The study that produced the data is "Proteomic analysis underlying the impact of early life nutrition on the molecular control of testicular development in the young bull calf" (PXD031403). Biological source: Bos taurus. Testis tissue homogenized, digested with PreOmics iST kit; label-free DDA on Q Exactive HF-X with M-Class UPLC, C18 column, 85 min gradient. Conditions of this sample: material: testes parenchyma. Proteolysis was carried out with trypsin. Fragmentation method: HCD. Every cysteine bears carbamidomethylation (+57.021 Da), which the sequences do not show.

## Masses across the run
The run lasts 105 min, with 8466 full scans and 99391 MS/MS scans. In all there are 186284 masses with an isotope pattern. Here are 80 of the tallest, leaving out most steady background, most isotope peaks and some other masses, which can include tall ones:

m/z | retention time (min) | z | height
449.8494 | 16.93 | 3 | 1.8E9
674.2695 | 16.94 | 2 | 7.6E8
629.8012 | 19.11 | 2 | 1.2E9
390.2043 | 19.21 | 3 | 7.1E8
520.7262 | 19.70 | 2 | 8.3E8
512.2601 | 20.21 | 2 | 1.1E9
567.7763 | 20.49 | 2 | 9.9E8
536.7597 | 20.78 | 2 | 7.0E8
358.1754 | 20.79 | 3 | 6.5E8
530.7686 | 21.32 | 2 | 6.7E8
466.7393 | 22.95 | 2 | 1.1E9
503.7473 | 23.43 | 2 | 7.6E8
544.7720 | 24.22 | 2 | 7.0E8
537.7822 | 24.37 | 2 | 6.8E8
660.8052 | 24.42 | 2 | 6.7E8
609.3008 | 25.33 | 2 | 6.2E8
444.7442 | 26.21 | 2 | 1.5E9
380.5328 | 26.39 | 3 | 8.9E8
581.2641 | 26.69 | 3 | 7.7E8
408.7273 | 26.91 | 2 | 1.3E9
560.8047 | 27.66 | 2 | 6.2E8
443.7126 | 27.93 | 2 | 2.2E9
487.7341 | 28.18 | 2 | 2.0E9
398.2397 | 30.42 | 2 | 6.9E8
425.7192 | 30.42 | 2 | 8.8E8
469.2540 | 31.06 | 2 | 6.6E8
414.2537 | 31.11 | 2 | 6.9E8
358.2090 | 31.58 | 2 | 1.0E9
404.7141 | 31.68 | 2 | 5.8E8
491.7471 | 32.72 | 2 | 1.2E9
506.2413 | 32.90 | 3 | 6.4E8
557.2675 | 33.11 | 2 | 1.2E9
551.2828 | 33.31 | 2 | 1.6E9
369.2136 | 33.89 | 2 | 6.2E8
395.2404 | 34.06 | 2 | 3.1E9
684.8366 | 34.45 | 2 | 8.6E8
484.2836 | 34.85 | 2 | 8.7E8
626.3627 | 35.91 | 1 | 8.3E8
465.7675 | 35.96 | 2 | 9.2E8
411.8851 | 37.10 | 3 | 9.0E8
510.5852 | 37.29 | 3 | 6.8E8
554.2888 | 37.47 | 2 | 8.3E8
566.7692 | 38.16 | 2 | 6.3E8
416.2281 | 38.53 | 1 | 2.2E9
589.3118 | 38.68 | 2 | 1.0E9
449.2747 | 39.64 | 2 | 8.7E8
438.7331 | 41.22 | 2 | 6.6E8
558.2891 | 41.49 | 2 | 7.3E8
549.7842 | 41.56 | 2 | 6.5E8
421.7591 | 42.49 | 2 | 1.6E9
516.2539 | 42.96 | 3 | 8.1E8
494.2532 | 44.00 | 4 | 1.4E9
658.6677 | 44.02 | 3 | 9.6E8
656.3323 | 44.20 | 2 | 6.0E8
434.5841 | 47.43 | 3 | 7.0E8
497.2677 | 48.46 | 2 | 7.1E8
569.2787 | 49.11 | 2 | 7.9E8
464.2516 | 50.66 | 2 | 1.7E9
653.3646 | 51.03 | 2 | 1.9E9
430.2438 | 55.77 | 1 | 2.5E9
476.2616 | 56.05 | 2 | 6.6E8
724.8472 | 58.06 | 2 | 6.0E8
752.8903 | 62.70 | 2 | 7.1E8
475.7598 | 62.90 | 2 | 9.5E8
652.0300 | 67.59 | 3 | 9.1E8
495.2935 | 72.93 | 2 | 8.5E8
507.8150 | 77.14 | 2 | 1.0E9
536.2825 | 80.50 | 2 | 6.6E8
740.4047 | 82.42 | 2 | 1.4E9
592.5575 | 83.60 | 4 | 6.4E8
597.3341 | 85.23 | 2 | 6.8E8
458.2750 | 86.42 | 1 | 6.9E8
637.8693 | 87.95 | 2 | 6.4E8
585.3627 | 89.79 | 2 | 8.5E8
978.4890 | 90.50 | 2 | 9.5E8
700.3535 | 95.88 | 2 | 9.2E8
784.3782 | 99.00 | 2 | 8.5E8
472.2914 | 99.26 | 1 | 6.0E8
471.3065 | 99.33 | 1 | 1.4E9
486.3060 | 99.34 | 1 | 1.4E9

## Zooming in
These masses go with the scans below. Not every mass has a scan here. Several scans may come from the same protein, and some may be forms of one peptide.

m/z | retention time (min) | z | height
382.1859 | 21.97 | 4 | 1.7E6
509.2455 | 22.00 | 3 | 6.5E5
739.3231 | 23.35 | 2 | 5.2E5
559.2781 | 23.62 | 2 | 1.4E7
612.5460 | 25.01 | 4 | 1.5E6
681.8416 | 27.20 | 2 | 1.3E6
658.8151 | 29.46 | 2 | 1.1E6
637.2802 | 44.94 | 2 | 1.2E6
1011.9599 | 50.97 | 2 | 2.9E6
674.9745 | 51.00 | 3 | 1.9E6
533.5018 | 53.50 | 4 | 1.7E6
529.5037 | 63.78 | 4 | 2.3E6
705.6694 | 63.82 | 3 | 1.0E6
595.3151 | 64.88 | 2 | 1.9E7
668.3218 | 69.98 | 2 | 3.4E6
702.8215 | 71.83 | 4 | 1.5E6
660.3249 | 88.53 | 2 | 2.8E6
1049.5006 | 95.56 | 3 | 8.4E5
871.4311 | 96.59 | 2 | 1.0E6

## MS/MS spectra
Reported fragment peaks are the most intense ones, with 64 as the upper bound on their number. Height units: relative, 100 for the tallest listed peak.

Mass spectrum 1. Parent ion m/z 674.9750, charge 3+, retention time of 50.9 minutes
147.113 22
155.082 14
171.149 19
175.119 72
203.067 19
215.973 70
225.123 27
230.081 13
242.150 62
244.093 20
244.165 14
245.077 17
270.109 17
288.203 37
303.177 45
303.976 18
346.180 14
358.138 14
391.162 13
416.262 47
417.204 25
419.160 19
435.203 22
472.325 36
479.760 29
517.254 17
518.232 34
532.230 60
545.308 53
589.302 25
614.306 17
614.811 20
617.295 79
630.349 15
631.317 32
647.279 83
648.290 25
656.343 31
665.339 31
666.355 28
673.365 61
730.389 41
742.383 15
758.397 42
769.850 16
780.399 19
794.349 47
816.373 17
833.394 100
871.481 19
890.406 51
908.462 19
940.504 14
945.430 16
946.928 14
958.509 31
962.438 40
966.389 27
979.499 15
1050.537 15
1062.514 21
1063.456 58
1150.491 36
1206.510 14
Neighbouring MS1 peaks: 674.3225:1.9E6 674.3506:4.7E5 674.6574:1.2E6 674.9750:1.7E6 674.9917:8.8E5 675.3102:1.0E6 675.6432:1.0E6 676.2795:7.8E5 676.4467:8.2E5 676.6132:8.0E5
Peak identities: a2 = 171.149 | y1 = 175.119 | y2 = 303.177 | b3 = 346.180 | y3 = 416.262 | y6^2 = 417.204 | int. VM(ox)DG = 419.160 | b5 = 518.232 | y4 = 545.308 | a6 = 589.302 | b6 = 617.295 | y10^2 = 647.279 | y5-NH3 = 656.343 | y5 = 673.365 | b7 = 730.389 | y6-NH3 = 816.373 | y6 = 833.394 | y7 = 962.438 | y9 = 1206.510
Sequence: VVM(ox)DGVISDEECQELQR (99%)
From: procollagen-proline 3-dioxygenase (P3H1, A4FUY3)
Likely co-fragmented peptide: IQLEHHISPGDFPDCQK/3 at m/z 674.32, with y1 = 147.113 | b2 = 242.150 | y3 = 435.203 | b6 = 758.397 | y6 = 794.349 | b7 = 871.481 | b8 = 958.509 | y9 = 1063.456 | y10 = 1150.491

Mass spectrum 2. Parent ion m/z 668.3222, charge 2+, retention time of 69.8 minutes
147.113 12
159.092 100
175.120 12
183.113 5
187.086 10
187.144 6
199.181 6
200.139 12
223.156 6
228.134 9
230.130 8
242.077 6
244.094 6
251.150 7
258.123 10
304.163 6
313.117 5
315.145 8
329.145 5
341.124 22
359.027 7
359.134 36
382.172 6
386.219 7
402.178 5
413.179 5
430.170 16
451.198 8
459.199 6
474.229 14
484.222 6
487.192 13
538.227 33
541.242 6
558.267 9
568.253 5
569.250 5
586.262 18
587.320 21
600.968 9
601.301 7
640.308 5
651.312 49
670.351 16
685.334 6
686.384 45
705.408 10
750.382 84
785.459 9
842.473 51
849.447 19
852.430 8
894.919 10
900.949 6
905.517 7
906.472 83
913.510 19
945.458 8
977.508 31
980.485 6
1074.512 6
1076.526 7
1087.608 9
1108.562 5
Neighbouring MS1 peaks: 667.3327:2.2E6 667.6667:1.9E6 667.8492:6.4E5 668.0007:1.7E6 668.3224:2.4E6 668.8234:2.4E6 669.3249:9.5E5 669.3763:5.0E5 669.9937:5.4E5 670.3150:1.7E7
Peak identities: immonium W = 159.092 | y1 = 175.120 | int. AGV = 228.134 | int. WA-CO = 230.130 | int. WA = 258.123 | y2 = 304.163 | int. WAG = 315.145 | b3-H2O = 341.124 | b3 = 359.134 | a4 = 402.178 | b4 = 430.170 | y3 = 451.198 | a5 = 459.199 | y4-CH4SO = 474.229 | b5 = 487.192 | y4 = 538.227 | a6 = 558.267 | b6-H2O = 568.253 | b6 = 586.262 | y5 = 651.312 | b7 = 685.334 | y6-CH4SO = 686.384 | y6 = 750.382 | y8-CH4SO = 842.473 | y7 = 849.447 | y8 = 906.472 | y9-CH4SO = 913.510 | y9 = 977.508
Sequence: GDWAGVVLSM(ox)ER (99%)
From: procollagen-proline 3-dioxygenase (P3H1, A4FUY3)

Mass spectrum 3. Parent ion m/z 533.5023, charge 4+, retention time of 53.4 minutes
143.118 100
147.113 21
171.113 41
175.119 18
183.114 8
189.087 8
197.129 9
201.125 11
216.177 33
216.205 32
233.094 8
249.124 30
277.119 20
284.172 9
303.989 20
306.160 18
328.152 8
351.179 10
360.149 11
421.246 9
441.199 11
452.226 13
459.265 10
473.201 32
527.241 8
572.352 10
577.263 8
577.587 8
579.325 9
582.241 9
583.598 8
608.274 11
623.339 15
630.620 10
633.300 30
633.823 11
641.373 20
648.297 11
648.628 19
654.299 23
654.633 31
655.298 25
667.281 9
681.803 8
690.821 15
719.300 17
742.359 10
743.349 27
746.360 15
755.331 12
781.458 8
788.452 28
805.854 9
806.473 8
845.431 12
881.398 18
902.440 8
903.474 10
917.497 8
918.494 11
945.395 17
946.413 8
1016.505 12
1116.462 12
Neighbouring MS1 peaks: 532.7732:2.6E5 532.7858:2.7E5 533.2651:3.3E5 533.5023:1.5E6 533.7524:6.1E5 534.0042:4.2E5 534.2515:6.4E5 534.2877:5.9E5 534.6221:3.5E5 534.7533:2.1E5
Peak identities: a2 = 143.118 | b2 = 171.113 | y1 = 175.119 | y2 = 306.160 | y5-CH4SO^2 = 328.152 | int. AAAH = 351.179 | y5^2 = 360.149 | y7-CH4SO^2 = 441.199 | y7^2 = 473.201 | y4 = 582.241 | y10^2 = 608.274 | y16^3 = 630.620 | b13-NH3^2 = 633.823 | y17^3 = 654.299 | y17^3 iso1 = 654.633 | y5-CH4SO = 655.298 | y11^2 = 681.803 | y5 = 719.300 | y12^2 = 755.331 | y13^2 = 805.854 | y7-CH4SO = 881.398 | y7 = 945.395 | y9 = 1116.462
Sequence: AVAAAHTFFVGNPEHM(ox)EMR (85%) or AVAAAHTFFVGNPEHMEM(ox)R (10%)
From: procollagen-proline 3-dioxygenase (P3H1, A4FUY3)

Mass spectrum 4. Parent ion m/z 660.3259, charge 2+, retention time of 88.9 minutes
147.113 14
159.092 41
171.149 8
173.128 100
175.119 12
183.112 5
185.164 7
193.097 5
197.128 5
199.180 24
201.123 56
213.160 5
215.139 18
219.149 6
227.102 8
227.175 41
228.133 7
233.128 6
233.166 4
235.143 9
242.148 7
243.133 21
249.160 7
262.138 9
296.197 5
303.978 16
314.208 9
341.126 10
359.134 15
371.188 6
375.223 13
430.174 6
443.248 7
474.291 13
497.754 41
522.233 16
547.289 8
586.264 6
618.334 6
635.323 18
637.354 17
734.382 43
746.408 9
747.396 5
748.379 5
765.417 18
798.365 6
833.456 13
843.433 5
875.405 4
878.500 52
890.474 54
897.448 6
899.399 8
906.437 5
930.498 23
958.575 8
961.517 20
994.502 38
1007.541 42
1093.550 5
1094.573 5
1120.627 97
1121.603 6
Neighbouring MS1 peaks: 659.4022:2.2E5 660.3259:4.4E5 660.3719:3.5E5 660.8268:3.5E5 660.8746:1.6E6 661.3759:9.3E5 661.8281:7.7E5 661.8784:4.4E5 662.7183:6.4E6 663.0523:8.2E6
Compared with scan 2, this peptide measures about 15.99 Da lighter. The peaks in common include scan 2's b3, b4, b6 and y1. Shifted by that mass: that scan's y4 to 522.233, y5 to 635.323, y6 to 734.382, y7 to 833.456, y8 to 890.474.
Peak identities: immonium W = 159.092 | y1 = 175.119 | int. AGV = 228.133 | b3-H2O = 341.126 | b3 = 359.134 | b4 = 430.174 | y4 = 522.233 | b6 = 586.264 | y5 = 635.323 | y6 = 734.382 | y7 = 833.456 | y8 = 890.474 | y9 = 961.517
Sequence: GDWAGVVLSMER (99%)
From: procollagen-proline 3-dioxygenase (P3H1, A4FUY3)
Likely co-fragmented peptide: TVLELQYVLDK/2 at m/z 660.87, with y1 = 147.113 | b2 = 201.123 | y2 = 262.138 | b3 = 314.208 | y3 = 375.223 | b4 = 443.248 | y4 = 474.291 | y5 = 637.354 | y6 = 765.417 | y7 = 878.500 | y8 = 1007.541 | y9 = 1120.627

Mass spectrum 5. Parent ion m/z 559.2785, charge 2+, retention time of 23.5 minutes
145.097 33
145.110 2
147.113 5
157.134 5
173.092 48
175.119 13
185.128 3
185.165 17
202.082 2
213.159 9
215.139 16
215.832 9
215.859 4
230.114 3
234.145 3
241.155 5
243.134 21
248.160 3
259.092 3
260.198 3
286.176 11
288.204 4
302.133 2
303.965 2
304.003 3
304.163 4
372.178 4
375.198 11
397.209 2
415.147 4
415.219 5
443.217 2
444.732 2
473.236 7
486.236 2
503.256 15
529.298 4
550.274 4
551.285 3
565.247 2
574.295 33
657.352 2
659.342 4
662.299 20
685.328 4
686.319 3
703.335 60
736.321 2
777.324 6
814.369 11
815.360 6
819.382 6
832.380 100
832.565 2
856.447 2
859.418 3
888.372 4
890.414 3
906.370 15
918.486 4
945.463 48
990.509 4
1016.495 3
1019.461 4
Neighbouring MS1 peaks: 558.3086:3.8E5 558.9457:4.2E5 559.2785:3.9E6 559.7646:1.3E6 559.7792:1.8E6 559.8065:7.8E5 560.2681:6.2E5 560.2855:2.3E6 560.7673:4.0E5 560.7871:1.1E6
Peak identities: a2 = 145.097 | int. AI-CO = 157.134 | b2 = 173.092 | y1 = 175.119 | int. AI = 185.128 | int. IE-CO = 215.139 | int. IE = 243.134 | int. EE = 259.092 | b3 = 286.176 | y2 = 304.163 | int. IEE = 372.178 | y3 = 375.198 | b4-H2O = 397.209 | b4 = 415.219 | int. AIEE = 443.217 | y8^2 = 473.236 | y4 = 503.256 | prec-H2O^2 = 550.274 | y5 = 574.295 | y6-H2O = 685.328 | y6 = 703.335 | y7-H2O = 814.369 | y7-NH3 = 815.360 | y7 = 832.380 | y8 = 945.463 | y9 = 1016.495
Sequence: TAIEEAQAER (99%)
From: procollagen-proline 3-dioxygenase (P3H1, A4FUY3)
Likely co-fragmented peptide: VLEDPSDDTK/2 at m/z 559.76, with y1 = 147.113 | b2 = 213.159 | y2 = 248.160 | y5 = 565.247 | y6 = 662.299 | y7 = 777.324 | y8 = 906.370

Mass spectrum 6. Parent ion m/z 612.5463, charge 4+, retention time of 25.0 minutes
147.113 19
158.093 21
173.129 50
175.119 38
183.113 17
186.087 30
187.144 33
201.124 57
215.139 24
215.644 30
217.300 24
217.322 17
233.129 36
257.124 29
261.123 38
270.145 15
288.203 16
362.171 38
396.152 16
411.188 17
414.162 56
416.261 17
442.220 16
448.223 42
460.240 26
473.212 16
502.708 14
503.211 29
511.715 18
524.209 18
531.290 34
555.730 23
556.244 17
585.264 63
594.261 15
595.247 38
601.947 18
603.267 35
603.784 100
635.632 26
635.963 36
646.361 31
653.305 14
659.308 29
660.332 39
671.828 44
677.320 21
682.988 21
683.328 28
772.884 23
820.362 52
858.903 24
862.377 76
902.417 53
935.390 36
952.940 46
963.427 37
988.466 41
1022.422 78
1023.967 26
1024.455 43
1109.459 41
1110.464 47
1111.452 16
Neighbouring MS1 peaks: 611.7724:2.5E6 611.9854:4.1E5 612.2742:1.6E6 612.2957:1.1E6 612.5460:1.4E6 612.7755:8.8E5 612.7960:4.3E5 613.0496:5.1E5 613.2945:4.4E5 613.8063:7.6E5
Peak identities: y1 = 147.113 | a2 = 187.144 | b2 = 215.139 | int. NAA = 257.124 | y12^3 = 442.220 | y4 = 460.240 | y17^3 = 601.947 | y18^3 = 635.632 | y18^3 iso1 = 635.963 | y19^3 = 659.308 | y20^3 = 682.988 | y20^3 iso1 = 683.328 | y14^2 = 772.884 | y16^2 = 858.903 | b10 = 902.417 | y18^2 = 952.940 | y19^2 = 988.466 | y20^2 = 1023.967
Sequence: LTNAAATSGDGYRGQTSPHTPSEK isolated at M+1 (80%) or LTN(deam)AAATSGDGYRGQTSPHTPSEK (10%)
From: procollagen-proline 3-dioxygenase (P3H1, A4FUY3)

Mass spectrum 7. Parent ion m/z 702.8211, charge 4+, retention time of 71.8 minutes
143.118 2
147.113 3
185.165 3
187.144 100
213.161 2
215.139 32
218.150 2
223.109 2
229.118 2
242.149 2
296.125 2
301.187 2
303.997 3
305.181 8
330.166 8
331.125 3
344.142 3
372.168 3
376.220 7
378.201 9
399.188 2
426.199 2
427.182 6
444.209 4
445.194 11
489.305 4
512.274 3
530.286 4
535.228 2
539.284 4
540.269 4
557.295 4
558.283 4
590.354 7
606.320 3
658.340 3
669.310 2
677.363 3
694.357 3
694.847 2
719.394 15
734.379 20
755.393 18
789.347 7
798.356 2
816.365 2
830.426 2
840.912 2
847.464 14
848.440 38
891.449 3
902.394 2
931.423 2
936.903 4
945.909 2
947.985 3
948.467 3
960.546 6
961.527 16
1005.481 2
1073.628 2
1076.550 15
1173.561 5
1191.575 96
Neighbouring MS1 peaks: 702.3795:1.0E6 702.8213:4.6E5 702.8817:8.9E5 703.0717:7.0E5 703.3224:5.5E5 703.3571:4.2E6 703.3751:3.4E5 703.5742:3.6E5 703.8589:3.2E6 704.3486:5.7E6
Peak identities: y1 = 147.113 | y3 = 301.187 | b3 = 372.168 | y7^2 = 378.201 | b4 = 535.228 | y6 = 658.340 | y7 = 755.393 | b12^2 = 789.347 | b14^2 = 902.394 | b15-H2O^2 = 936.903 | b15^2 = 945.909 | y9 = 1005.481
Sequence: AYHYVEWRPMDEPESYPDEIGPK (90%)
From: Collagen beta(1-O)galactosyltransferase 2 (COLGALT2, F1N0V8)

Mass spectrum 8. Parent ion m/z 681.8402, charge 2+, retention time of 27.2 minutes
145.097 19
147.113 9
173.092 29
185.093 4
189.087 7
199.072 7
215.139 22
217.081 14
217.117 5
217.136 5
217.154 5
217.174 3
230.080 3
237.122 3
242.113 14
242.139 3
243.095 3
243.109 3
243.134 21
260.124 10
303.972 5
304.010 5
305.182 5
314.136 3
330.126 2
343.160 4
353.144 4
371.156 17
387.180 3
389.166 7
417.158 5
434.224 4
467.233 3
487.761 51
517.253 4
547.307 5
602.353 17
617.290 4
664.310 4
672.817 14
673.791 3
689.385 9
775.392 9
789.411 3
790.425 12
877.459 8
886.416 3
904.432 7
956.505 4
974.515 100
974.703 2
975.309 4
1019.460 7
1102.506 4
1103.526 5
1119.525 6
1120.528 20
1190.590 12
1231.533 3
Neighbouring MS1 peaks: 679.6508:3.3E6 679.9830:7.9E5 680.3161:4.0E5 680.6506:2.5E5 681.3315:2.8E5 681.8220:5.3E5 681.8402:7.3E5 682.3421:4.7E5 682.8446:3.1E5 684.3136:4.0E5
Peak identities: a2 = 145.097 | y1 = 147.113 | b2 = 173.092 | int. PS = 185.093 | int. ST = 189.087 | int. SE-H2O = 199.072 | int. SE = 217.081 | b3-H2O = 242.113 | b3 = 260.124 | int. SEP = 314.136 | int. SPSA = 343.160 | b4-H2O = 371.156 | b4 = 389.166 | y10^2 = 487.761 | y6 = 602.353 | y7 = 689.385 | y8 = 790.425 | y9 = 877.459 | y10-H2O = 956.505 | y10 = 974.515 | y12 = 1190.590
Sequence: TASEPSTSPSASLK (99%)
From: Integrator complex subunit 12 (INTS12, Q32LL5)

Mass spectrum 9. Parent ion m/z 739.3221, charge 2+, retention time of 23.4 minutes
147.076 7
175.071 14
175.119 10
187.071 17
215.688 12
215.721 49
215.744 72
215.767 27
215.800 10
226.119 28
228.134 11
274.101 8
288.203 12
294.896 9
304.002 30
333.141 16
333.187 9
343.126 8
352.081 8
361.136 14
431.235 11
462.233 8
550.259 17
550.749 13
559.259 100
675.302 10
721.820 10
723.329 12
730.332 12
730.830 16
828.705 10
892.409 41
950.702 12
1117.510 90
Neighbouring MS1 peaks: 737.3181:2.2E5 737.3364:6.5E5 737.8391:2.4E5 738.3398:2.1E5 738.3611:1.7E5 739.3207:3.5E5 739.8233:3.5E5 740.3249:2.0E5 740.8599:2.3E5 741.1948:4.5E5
Peak identities: a2 = 147.076 | b2 = 175.071 | y1 = 175.119 | int. GE = 187.071 | int. PQ = 226.119 | int. SGE = 274.101 | a4 = 333.141 | y3 = 333.187 | b4-H2O = 343.126 | b4 = 361.136 | y4 = 462.233 | y10-H2O^2 = 550.259 | y10-NH3^2 = 550.749 | y10^2 = 559.259 | y8 = 892.409 | y10 = 1117.510
Sequence: SSGEPQSDDIEASR (90%)
From: Ubiquitin-protein ligase E3A (UBE3A, A4IFN7)

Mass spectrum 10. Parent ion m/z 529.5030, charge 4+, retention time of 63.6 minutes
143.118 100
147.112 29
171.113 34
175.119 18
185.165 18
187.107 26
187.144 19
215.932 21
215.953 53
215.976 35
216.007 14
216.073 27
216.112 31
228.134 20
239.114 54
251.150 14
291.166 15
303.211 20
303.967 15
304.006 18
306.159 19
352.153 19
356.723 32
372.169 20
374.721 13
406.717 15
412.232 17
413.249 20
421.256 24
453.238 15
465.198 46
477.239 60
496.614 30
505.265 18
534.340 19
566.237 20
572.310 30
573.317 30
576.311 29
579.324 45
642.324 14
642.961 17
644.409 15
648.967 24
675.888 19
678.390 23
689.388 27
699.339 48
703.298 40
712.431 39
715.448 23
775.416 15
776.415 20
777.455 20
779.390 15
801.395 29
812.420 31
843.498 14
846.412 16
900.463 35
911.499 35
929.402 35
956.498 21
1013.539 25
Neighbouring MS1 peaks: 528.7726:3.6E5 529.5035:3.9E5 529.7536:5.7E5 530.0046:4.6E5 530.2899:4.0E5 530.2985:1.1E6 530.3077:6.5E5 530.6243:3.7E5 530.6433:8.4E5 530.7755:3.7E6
Compared with scan 3, the neutral mass is about 16.00 Da lighter. Recurring here: scan 3's b2, y1 and y2. Shifted by that mass, divided by the ion's charge: that scan's y4 to 566.237, y5 to 703.298, y5^2 to 352.153, y7 to 929.402, y7^2 to 465.198.
Peak identities: a2 = 143.118 | b2 = 171.113 | y1 = 175.119 | y2 = 306.159 | y5^2 = 352.153 | y7^2 = 465.198 | y4 = 566.237 | b13^2 = 642.324 | y17^3 = 648.967 | y5 = 703.298 | y7 = 929.402
Sequence: AVAAAHTFFVGNPEHMEMR (90%)
From: procollagen-proline 3-dioxygenase (P3H1, A4FUY3)

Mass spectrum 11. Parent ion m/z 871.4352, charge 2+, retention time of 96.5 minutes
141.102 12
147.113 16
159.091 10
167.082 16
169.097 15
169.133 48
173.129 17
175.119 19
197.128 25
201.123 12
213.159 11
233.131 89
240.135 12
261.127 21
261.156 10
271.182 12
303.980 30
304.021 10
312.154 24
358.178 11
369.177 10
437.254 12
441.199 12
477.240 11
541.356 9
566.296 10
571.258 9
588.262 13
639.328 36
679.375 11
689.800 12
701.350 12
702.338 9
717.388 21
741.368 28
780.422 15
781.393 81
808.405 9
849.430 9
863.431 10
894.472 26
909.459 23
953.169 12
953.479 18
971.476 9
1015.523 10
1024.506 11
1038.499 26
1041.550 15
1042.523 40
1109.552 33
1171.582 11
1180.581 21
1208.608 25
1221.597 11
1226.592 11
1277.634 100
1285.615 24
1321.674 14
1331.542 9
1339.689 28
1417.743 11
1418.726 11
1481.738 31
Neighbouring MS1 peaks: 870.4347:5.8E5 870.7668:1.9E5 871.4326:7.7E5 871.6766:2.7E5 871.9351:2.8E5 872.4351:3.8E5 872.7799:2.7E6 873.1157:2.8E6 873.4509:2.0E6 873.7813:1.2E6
Peak identities: y1 = 147.113 | b2-CH4SO = 197.128 | a2 = 233.131 | b2 = 261.127 | y2 = 261.156 | int. PVD = 312.154 | b3 = 358.178 | int. PVDE = 441.199 | y4 = 571.258 | int. PVDEFL = 701.350 | y12^2 = 741.368 | y6 = 781.393 | y7 = 894.472 | y8-NH3 = 1024.506 | y8 = 1041.550 | y10 = 1285.615 | y12-CH4SO = 1417.743 | y12 = 1481.738
Sequence: M(ox)LPVDEFLPIM(ox)YNK (99%)
From: Collagen beta(1-O)galactosyltransferase 2 (COLGALT2, F1N0V8)

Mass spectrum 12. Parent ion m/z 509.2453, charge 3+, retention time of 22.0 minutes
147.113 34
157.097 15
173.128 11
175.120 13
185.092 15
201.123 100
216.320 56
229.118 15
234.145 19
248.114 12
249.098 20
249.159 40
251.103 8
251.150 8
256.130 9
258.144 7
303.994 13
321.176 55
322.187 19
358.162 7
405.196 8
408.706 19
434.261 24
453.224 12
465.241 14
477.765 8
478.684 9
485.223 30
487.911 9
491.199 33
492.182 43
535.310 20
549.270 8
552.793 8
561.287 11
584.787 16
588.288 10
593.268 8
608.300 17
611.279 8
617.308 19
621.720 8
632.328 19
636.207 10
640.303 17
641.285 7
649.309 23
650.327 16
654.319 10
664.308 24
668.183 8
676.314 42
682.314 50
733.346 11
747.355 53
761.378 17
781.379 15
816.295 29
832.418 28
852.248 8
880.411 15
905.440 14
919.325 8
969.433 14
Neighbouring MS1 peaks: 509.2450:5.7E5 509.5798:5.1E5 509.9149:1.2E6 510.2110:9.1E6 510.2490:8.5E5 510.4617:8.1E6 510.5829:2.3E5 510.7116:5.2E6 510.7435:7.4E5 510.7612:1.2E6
Peak identities: y1 = 175.120 | a2 = 201.123 | b2 = 229.118 | y2 = 322.187 | b3 = 358.162 | y7-CH4SO^2 = 453.224 | y7^2 = 485.223 | prec-CH4SO^3 = 487.911 | y8^2 = 549.270 | y9-CH4SO^2 = 552.793 | y9^2 = 584.787 | y4 = 588.288 | y10-CH4SO^2 = 617.308 | y10-H2O^2 = 640.303 | y10^2 = 649.309 | b11^2 = 676.314 | y7-CH4SO = 905.440 | y7 = 969.433
Sequence: DLEAKPHM(ox)HEFR (99%)
From: procollagen-proline 3-dioxygenase (P3H1, A4FUY3)

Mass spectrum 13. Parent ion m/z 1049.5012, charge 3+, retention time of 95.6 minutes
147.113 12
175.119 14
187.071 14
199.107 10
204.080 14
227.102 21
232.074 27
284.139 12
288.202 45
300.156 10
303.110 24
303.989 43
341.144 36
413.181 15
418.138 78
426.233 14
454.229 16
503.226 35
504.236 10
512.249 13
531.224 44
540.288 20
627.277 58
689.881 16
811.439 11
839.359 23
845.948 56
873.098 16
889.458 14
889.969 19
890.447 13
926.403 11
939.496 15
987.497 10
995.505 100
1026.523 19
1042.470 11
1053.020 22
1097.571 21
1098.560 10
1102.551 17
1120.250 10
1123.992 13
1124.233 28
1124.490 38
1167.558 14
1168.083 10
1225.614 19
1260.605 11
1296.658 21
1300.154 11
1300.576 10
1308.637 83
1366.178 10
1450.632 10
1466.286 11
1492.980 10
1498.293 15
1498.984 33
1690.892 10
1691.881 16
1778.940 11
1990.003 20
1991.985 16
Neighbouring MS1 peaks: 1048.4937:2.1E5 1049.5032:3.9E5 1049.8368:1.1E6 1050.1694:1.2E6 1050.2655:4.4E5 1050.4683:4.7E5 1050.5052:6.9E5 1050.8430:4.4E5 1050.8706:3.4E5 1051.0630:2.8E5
Peak identities: y1 = 175.119 | int. AD = 187.071 | a2 = 204.080 | b2 = 232.074 | int. PW = 284.139 | y2 = 288.202 | int. ADL = 300.156 | b3 = 303.110 | int. PWE = 413.181 | b4 = 418.138 | a5 = 503.226 | int. DLPW = 512.249 | b5 = 531.224 | y4 = 540.288 | int. PWEVD = 627.277 | y7 = 811.439 | y17^2 = 845.948 | y18^2 = 889.458 | y9 = 939.496 | y20^2 = 995.505 | y10 = 1026.523 | b9 = 1042.470 | y21^2 = 1053.020 | y11 = 1097.571 | y22^2 = 1102.551 | y12 = 1225.614 | y13 = 1296.658 | y25^2 = 1308.637 | y17 = 1690.892 | y20 = 1990.003
Sequence: CAADLPWEVDPDSPPSLAQASGASALHDLR (99%)
From: procollagen-proline 3-dioxygenase (P3H1, A4FUY3)

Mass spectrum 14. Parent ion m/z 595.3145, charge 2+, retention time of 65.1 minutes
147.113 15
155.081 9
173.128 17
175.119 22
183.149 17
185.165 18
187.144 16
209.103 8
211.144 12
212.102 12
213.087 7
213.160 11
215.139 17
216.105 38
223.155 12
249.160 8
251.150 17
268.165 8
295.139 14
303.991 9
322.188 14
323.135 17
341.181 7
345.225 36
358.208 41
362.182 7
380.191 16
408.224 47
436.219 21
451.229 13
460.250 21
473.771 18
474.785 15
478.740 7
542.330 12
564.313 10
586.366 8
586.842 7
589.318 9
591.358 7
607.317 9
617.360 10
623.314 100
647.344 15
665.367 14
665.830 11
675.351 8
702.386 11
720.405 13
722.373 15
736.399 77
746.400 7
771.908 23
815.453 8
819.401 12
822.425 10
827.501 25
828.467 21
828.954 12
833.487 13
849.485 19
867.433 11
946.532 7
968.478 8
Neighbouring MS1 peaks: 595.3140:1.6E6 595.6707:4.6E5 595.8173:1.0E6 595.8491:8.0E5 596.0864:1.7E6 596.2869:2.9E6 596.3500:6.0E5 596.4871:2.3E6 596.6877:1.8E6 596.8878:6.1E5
Peak identities: y1 = 175.119 | int. GGP = 212.102 | int. GPL = 268.165 | b4-H2O = 323.135 | y3 = 345.225 | b5-H2O = 436.219 | y4 = 460.250 | y8^2 = 473.771 | y5 = 623.314 | y6 = 736.399 | y7 = 849.485 | y8 = 946.532
Sequence: EGGPLLYDGIR (99%)
From: procollagen-proline 3-dioxygenase (P3H1, A4FUY3)

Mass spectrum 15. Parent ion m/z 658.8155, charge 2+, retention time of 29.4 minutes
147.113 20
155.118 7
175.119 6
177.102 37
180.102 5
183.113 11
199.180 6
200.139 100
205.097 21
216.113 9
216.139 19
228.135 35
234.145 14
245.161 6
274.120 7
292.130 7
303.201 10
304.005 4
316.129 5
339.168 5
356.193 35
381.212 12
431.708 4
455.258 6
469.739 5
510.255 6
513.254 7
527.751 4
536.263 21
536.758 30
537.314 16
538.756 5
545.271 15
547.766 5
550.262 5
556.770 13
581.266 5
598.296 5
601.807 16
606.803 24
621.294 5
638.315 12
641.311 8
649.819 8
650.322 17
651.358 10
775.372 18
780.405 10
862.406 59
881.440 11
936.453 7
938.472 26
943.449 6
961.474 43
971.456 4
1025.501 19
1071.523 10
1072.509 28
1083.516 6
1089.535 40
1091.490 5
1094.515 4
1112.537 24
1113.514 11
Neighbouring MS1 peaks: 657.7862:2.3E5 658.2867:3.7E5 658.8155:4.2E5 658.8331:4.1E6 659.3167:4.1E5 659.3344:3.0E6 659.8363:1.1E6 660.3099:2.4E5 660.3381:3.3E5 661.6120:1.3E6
Peak identities: y1 = 147.113 | a2 = 177.102 | b2 = 205.097 | b3-H2O = 274.120 | b3 = 292.130 | y3 = 303.201 | y9^2 = 469.739 | y10^2 = 513.254 | y5 = 537.314 | y11-H2O^2 = 547.766 | y11^2 = 556.770 | y12-H2O^2 = 621.294 | y6 = 651.358 | y7 = 780.405 | y8 = 881.440 | y9 = 938.472 | y10 = 1025.501 | y11-H2O = 1094.515 | y11 = 1112.537
Sequence: GFSSGTENPHGVK (99%)
From: procollagen-proline 3-dioxygenase (P3H1, A4FUY3)

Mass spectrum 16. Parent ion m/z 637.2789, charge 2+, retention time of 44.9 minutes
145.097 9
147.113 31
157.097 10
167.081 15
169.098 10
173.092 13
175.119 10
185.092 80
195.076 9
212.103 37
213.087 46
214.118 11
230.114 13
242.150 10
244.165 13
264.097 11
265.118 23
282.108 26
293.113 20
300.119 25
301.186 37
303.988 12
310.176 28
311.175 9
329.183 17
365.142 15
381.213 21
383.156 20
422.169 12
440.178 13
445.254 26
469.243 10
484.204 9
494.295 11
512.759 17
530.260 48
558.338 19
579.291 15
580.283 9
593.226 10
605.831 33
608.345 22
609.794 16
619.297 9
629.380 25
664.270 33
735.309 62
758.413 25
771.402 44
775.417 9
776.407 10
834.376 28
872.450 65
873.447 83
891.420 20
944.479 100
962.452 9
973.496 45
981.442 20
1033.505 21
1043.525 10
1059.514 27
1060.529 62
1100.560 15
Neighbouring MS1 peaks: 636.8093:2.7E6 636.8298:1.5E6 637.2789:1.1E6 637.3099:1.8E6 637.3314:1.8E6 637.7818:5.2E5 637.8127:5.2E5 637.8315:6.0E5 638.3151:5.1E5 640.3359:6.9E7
Peak identities: y1 = 175.119 | a2 = 265.118 | b2 = 293.113 | b3-H2O = 422.169 | b3 = 440.178 | y4 = 593.226 | y5 = 664.270 | y6 = 735.309 | y7 = 834.376 | y8 = 981.442
Sequence: EYFVAAEECR (90%)
From: procollagen-proline 3-dioxygenase (P3H1, A4FUY3)
Likely co-fragmented peptide: DPSTTYNLAYK/2 at m/z 636.81, with y1 = 147.113 | b2 = 213.087 | b3 = 300.119 | y2 = 310.176 | y3 = 381.213 | y4 = 494.295 | y6 = 771.402 | y7 = 872.450 | y8 = 973.496 | y9 = 1060.529

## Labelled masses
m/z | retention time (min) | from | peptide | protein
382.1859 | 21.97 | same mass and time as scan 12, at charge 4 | DLEAKPHM(ox)HEFR | P3H1
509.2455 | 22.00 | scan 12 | DLEAKPHM(ox)HEFR | P3H1
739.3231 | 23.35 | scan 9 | SSGEPQSDDIEASR | UBE3A
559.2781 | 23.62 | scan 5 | TAIEEAQAER | P3H1
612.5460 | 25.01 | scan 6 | LTNAAATSGDGYRGQTSPHTPSEK isolated at M+1 (uncertain) | P3H1
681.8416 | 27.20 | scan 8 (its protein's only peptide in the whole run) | TASEPSTSPSASLK | INTS12 (rests on one peptide)
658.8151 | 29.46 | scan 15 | GFSSGTENPHGVK | P3H1
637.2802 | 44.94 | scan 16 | EYFVAAEECR | P3H1
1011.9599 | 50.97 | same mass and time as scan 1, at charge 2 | VVM(ox)DGVISDEECQELQR | P3H1
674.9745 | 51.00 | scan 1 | VVM(ox)DGVISDEECQELQR | P3H1
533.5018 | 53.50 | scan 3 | AVAAAHTFFVGNPEHM(ox)EMR (site uncertain) | P3H1
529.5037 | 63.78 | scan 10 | AVAAAHTFFVGNPEHMEMR | P3H1
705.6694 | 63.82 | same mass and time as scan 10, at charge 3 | AVAAAHTFFVGNPEHMEMR | P3H1
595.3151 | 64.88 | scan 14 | EGGPLLYDGIR | P3H1
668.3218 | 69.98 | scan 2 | GDWAGVVLSM(ox)ER | P3H1
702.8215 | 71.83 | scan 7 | AYHYVEWRPMDEPESYPDEIGPK | COLGALT2
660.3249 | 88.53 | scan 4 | GDWAGVVLSMER | P3H1
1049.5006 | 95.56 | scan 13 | CAADLPWEVDPDSPPSLAQASGASALHDLR | P3H1
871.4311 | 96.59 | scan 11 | M(ox)LPVDEFLPIM(ox)YNK | COLGALT2

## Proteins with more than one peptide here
- Scans 1, 2, 3, 4, 5, 6, 10, 12, 13, 14, 15 and 16: 10 peptides of procollagen-proline 3-dioxygenase (P3H1, A4FUY3). These scans cover residues 49-60, 79-108, 162-180, 199-210, 234-243, 448-458, 472-512, 570-579 and 650-662 of its 736 residues.
- Scans 7 and 11: 2 peptides of Collagen beta(1-O)galactosyltransferase 2 (COLGALT2, F1N0V8). These scans cover residues 112-134 and 519-532 of its 626 residues.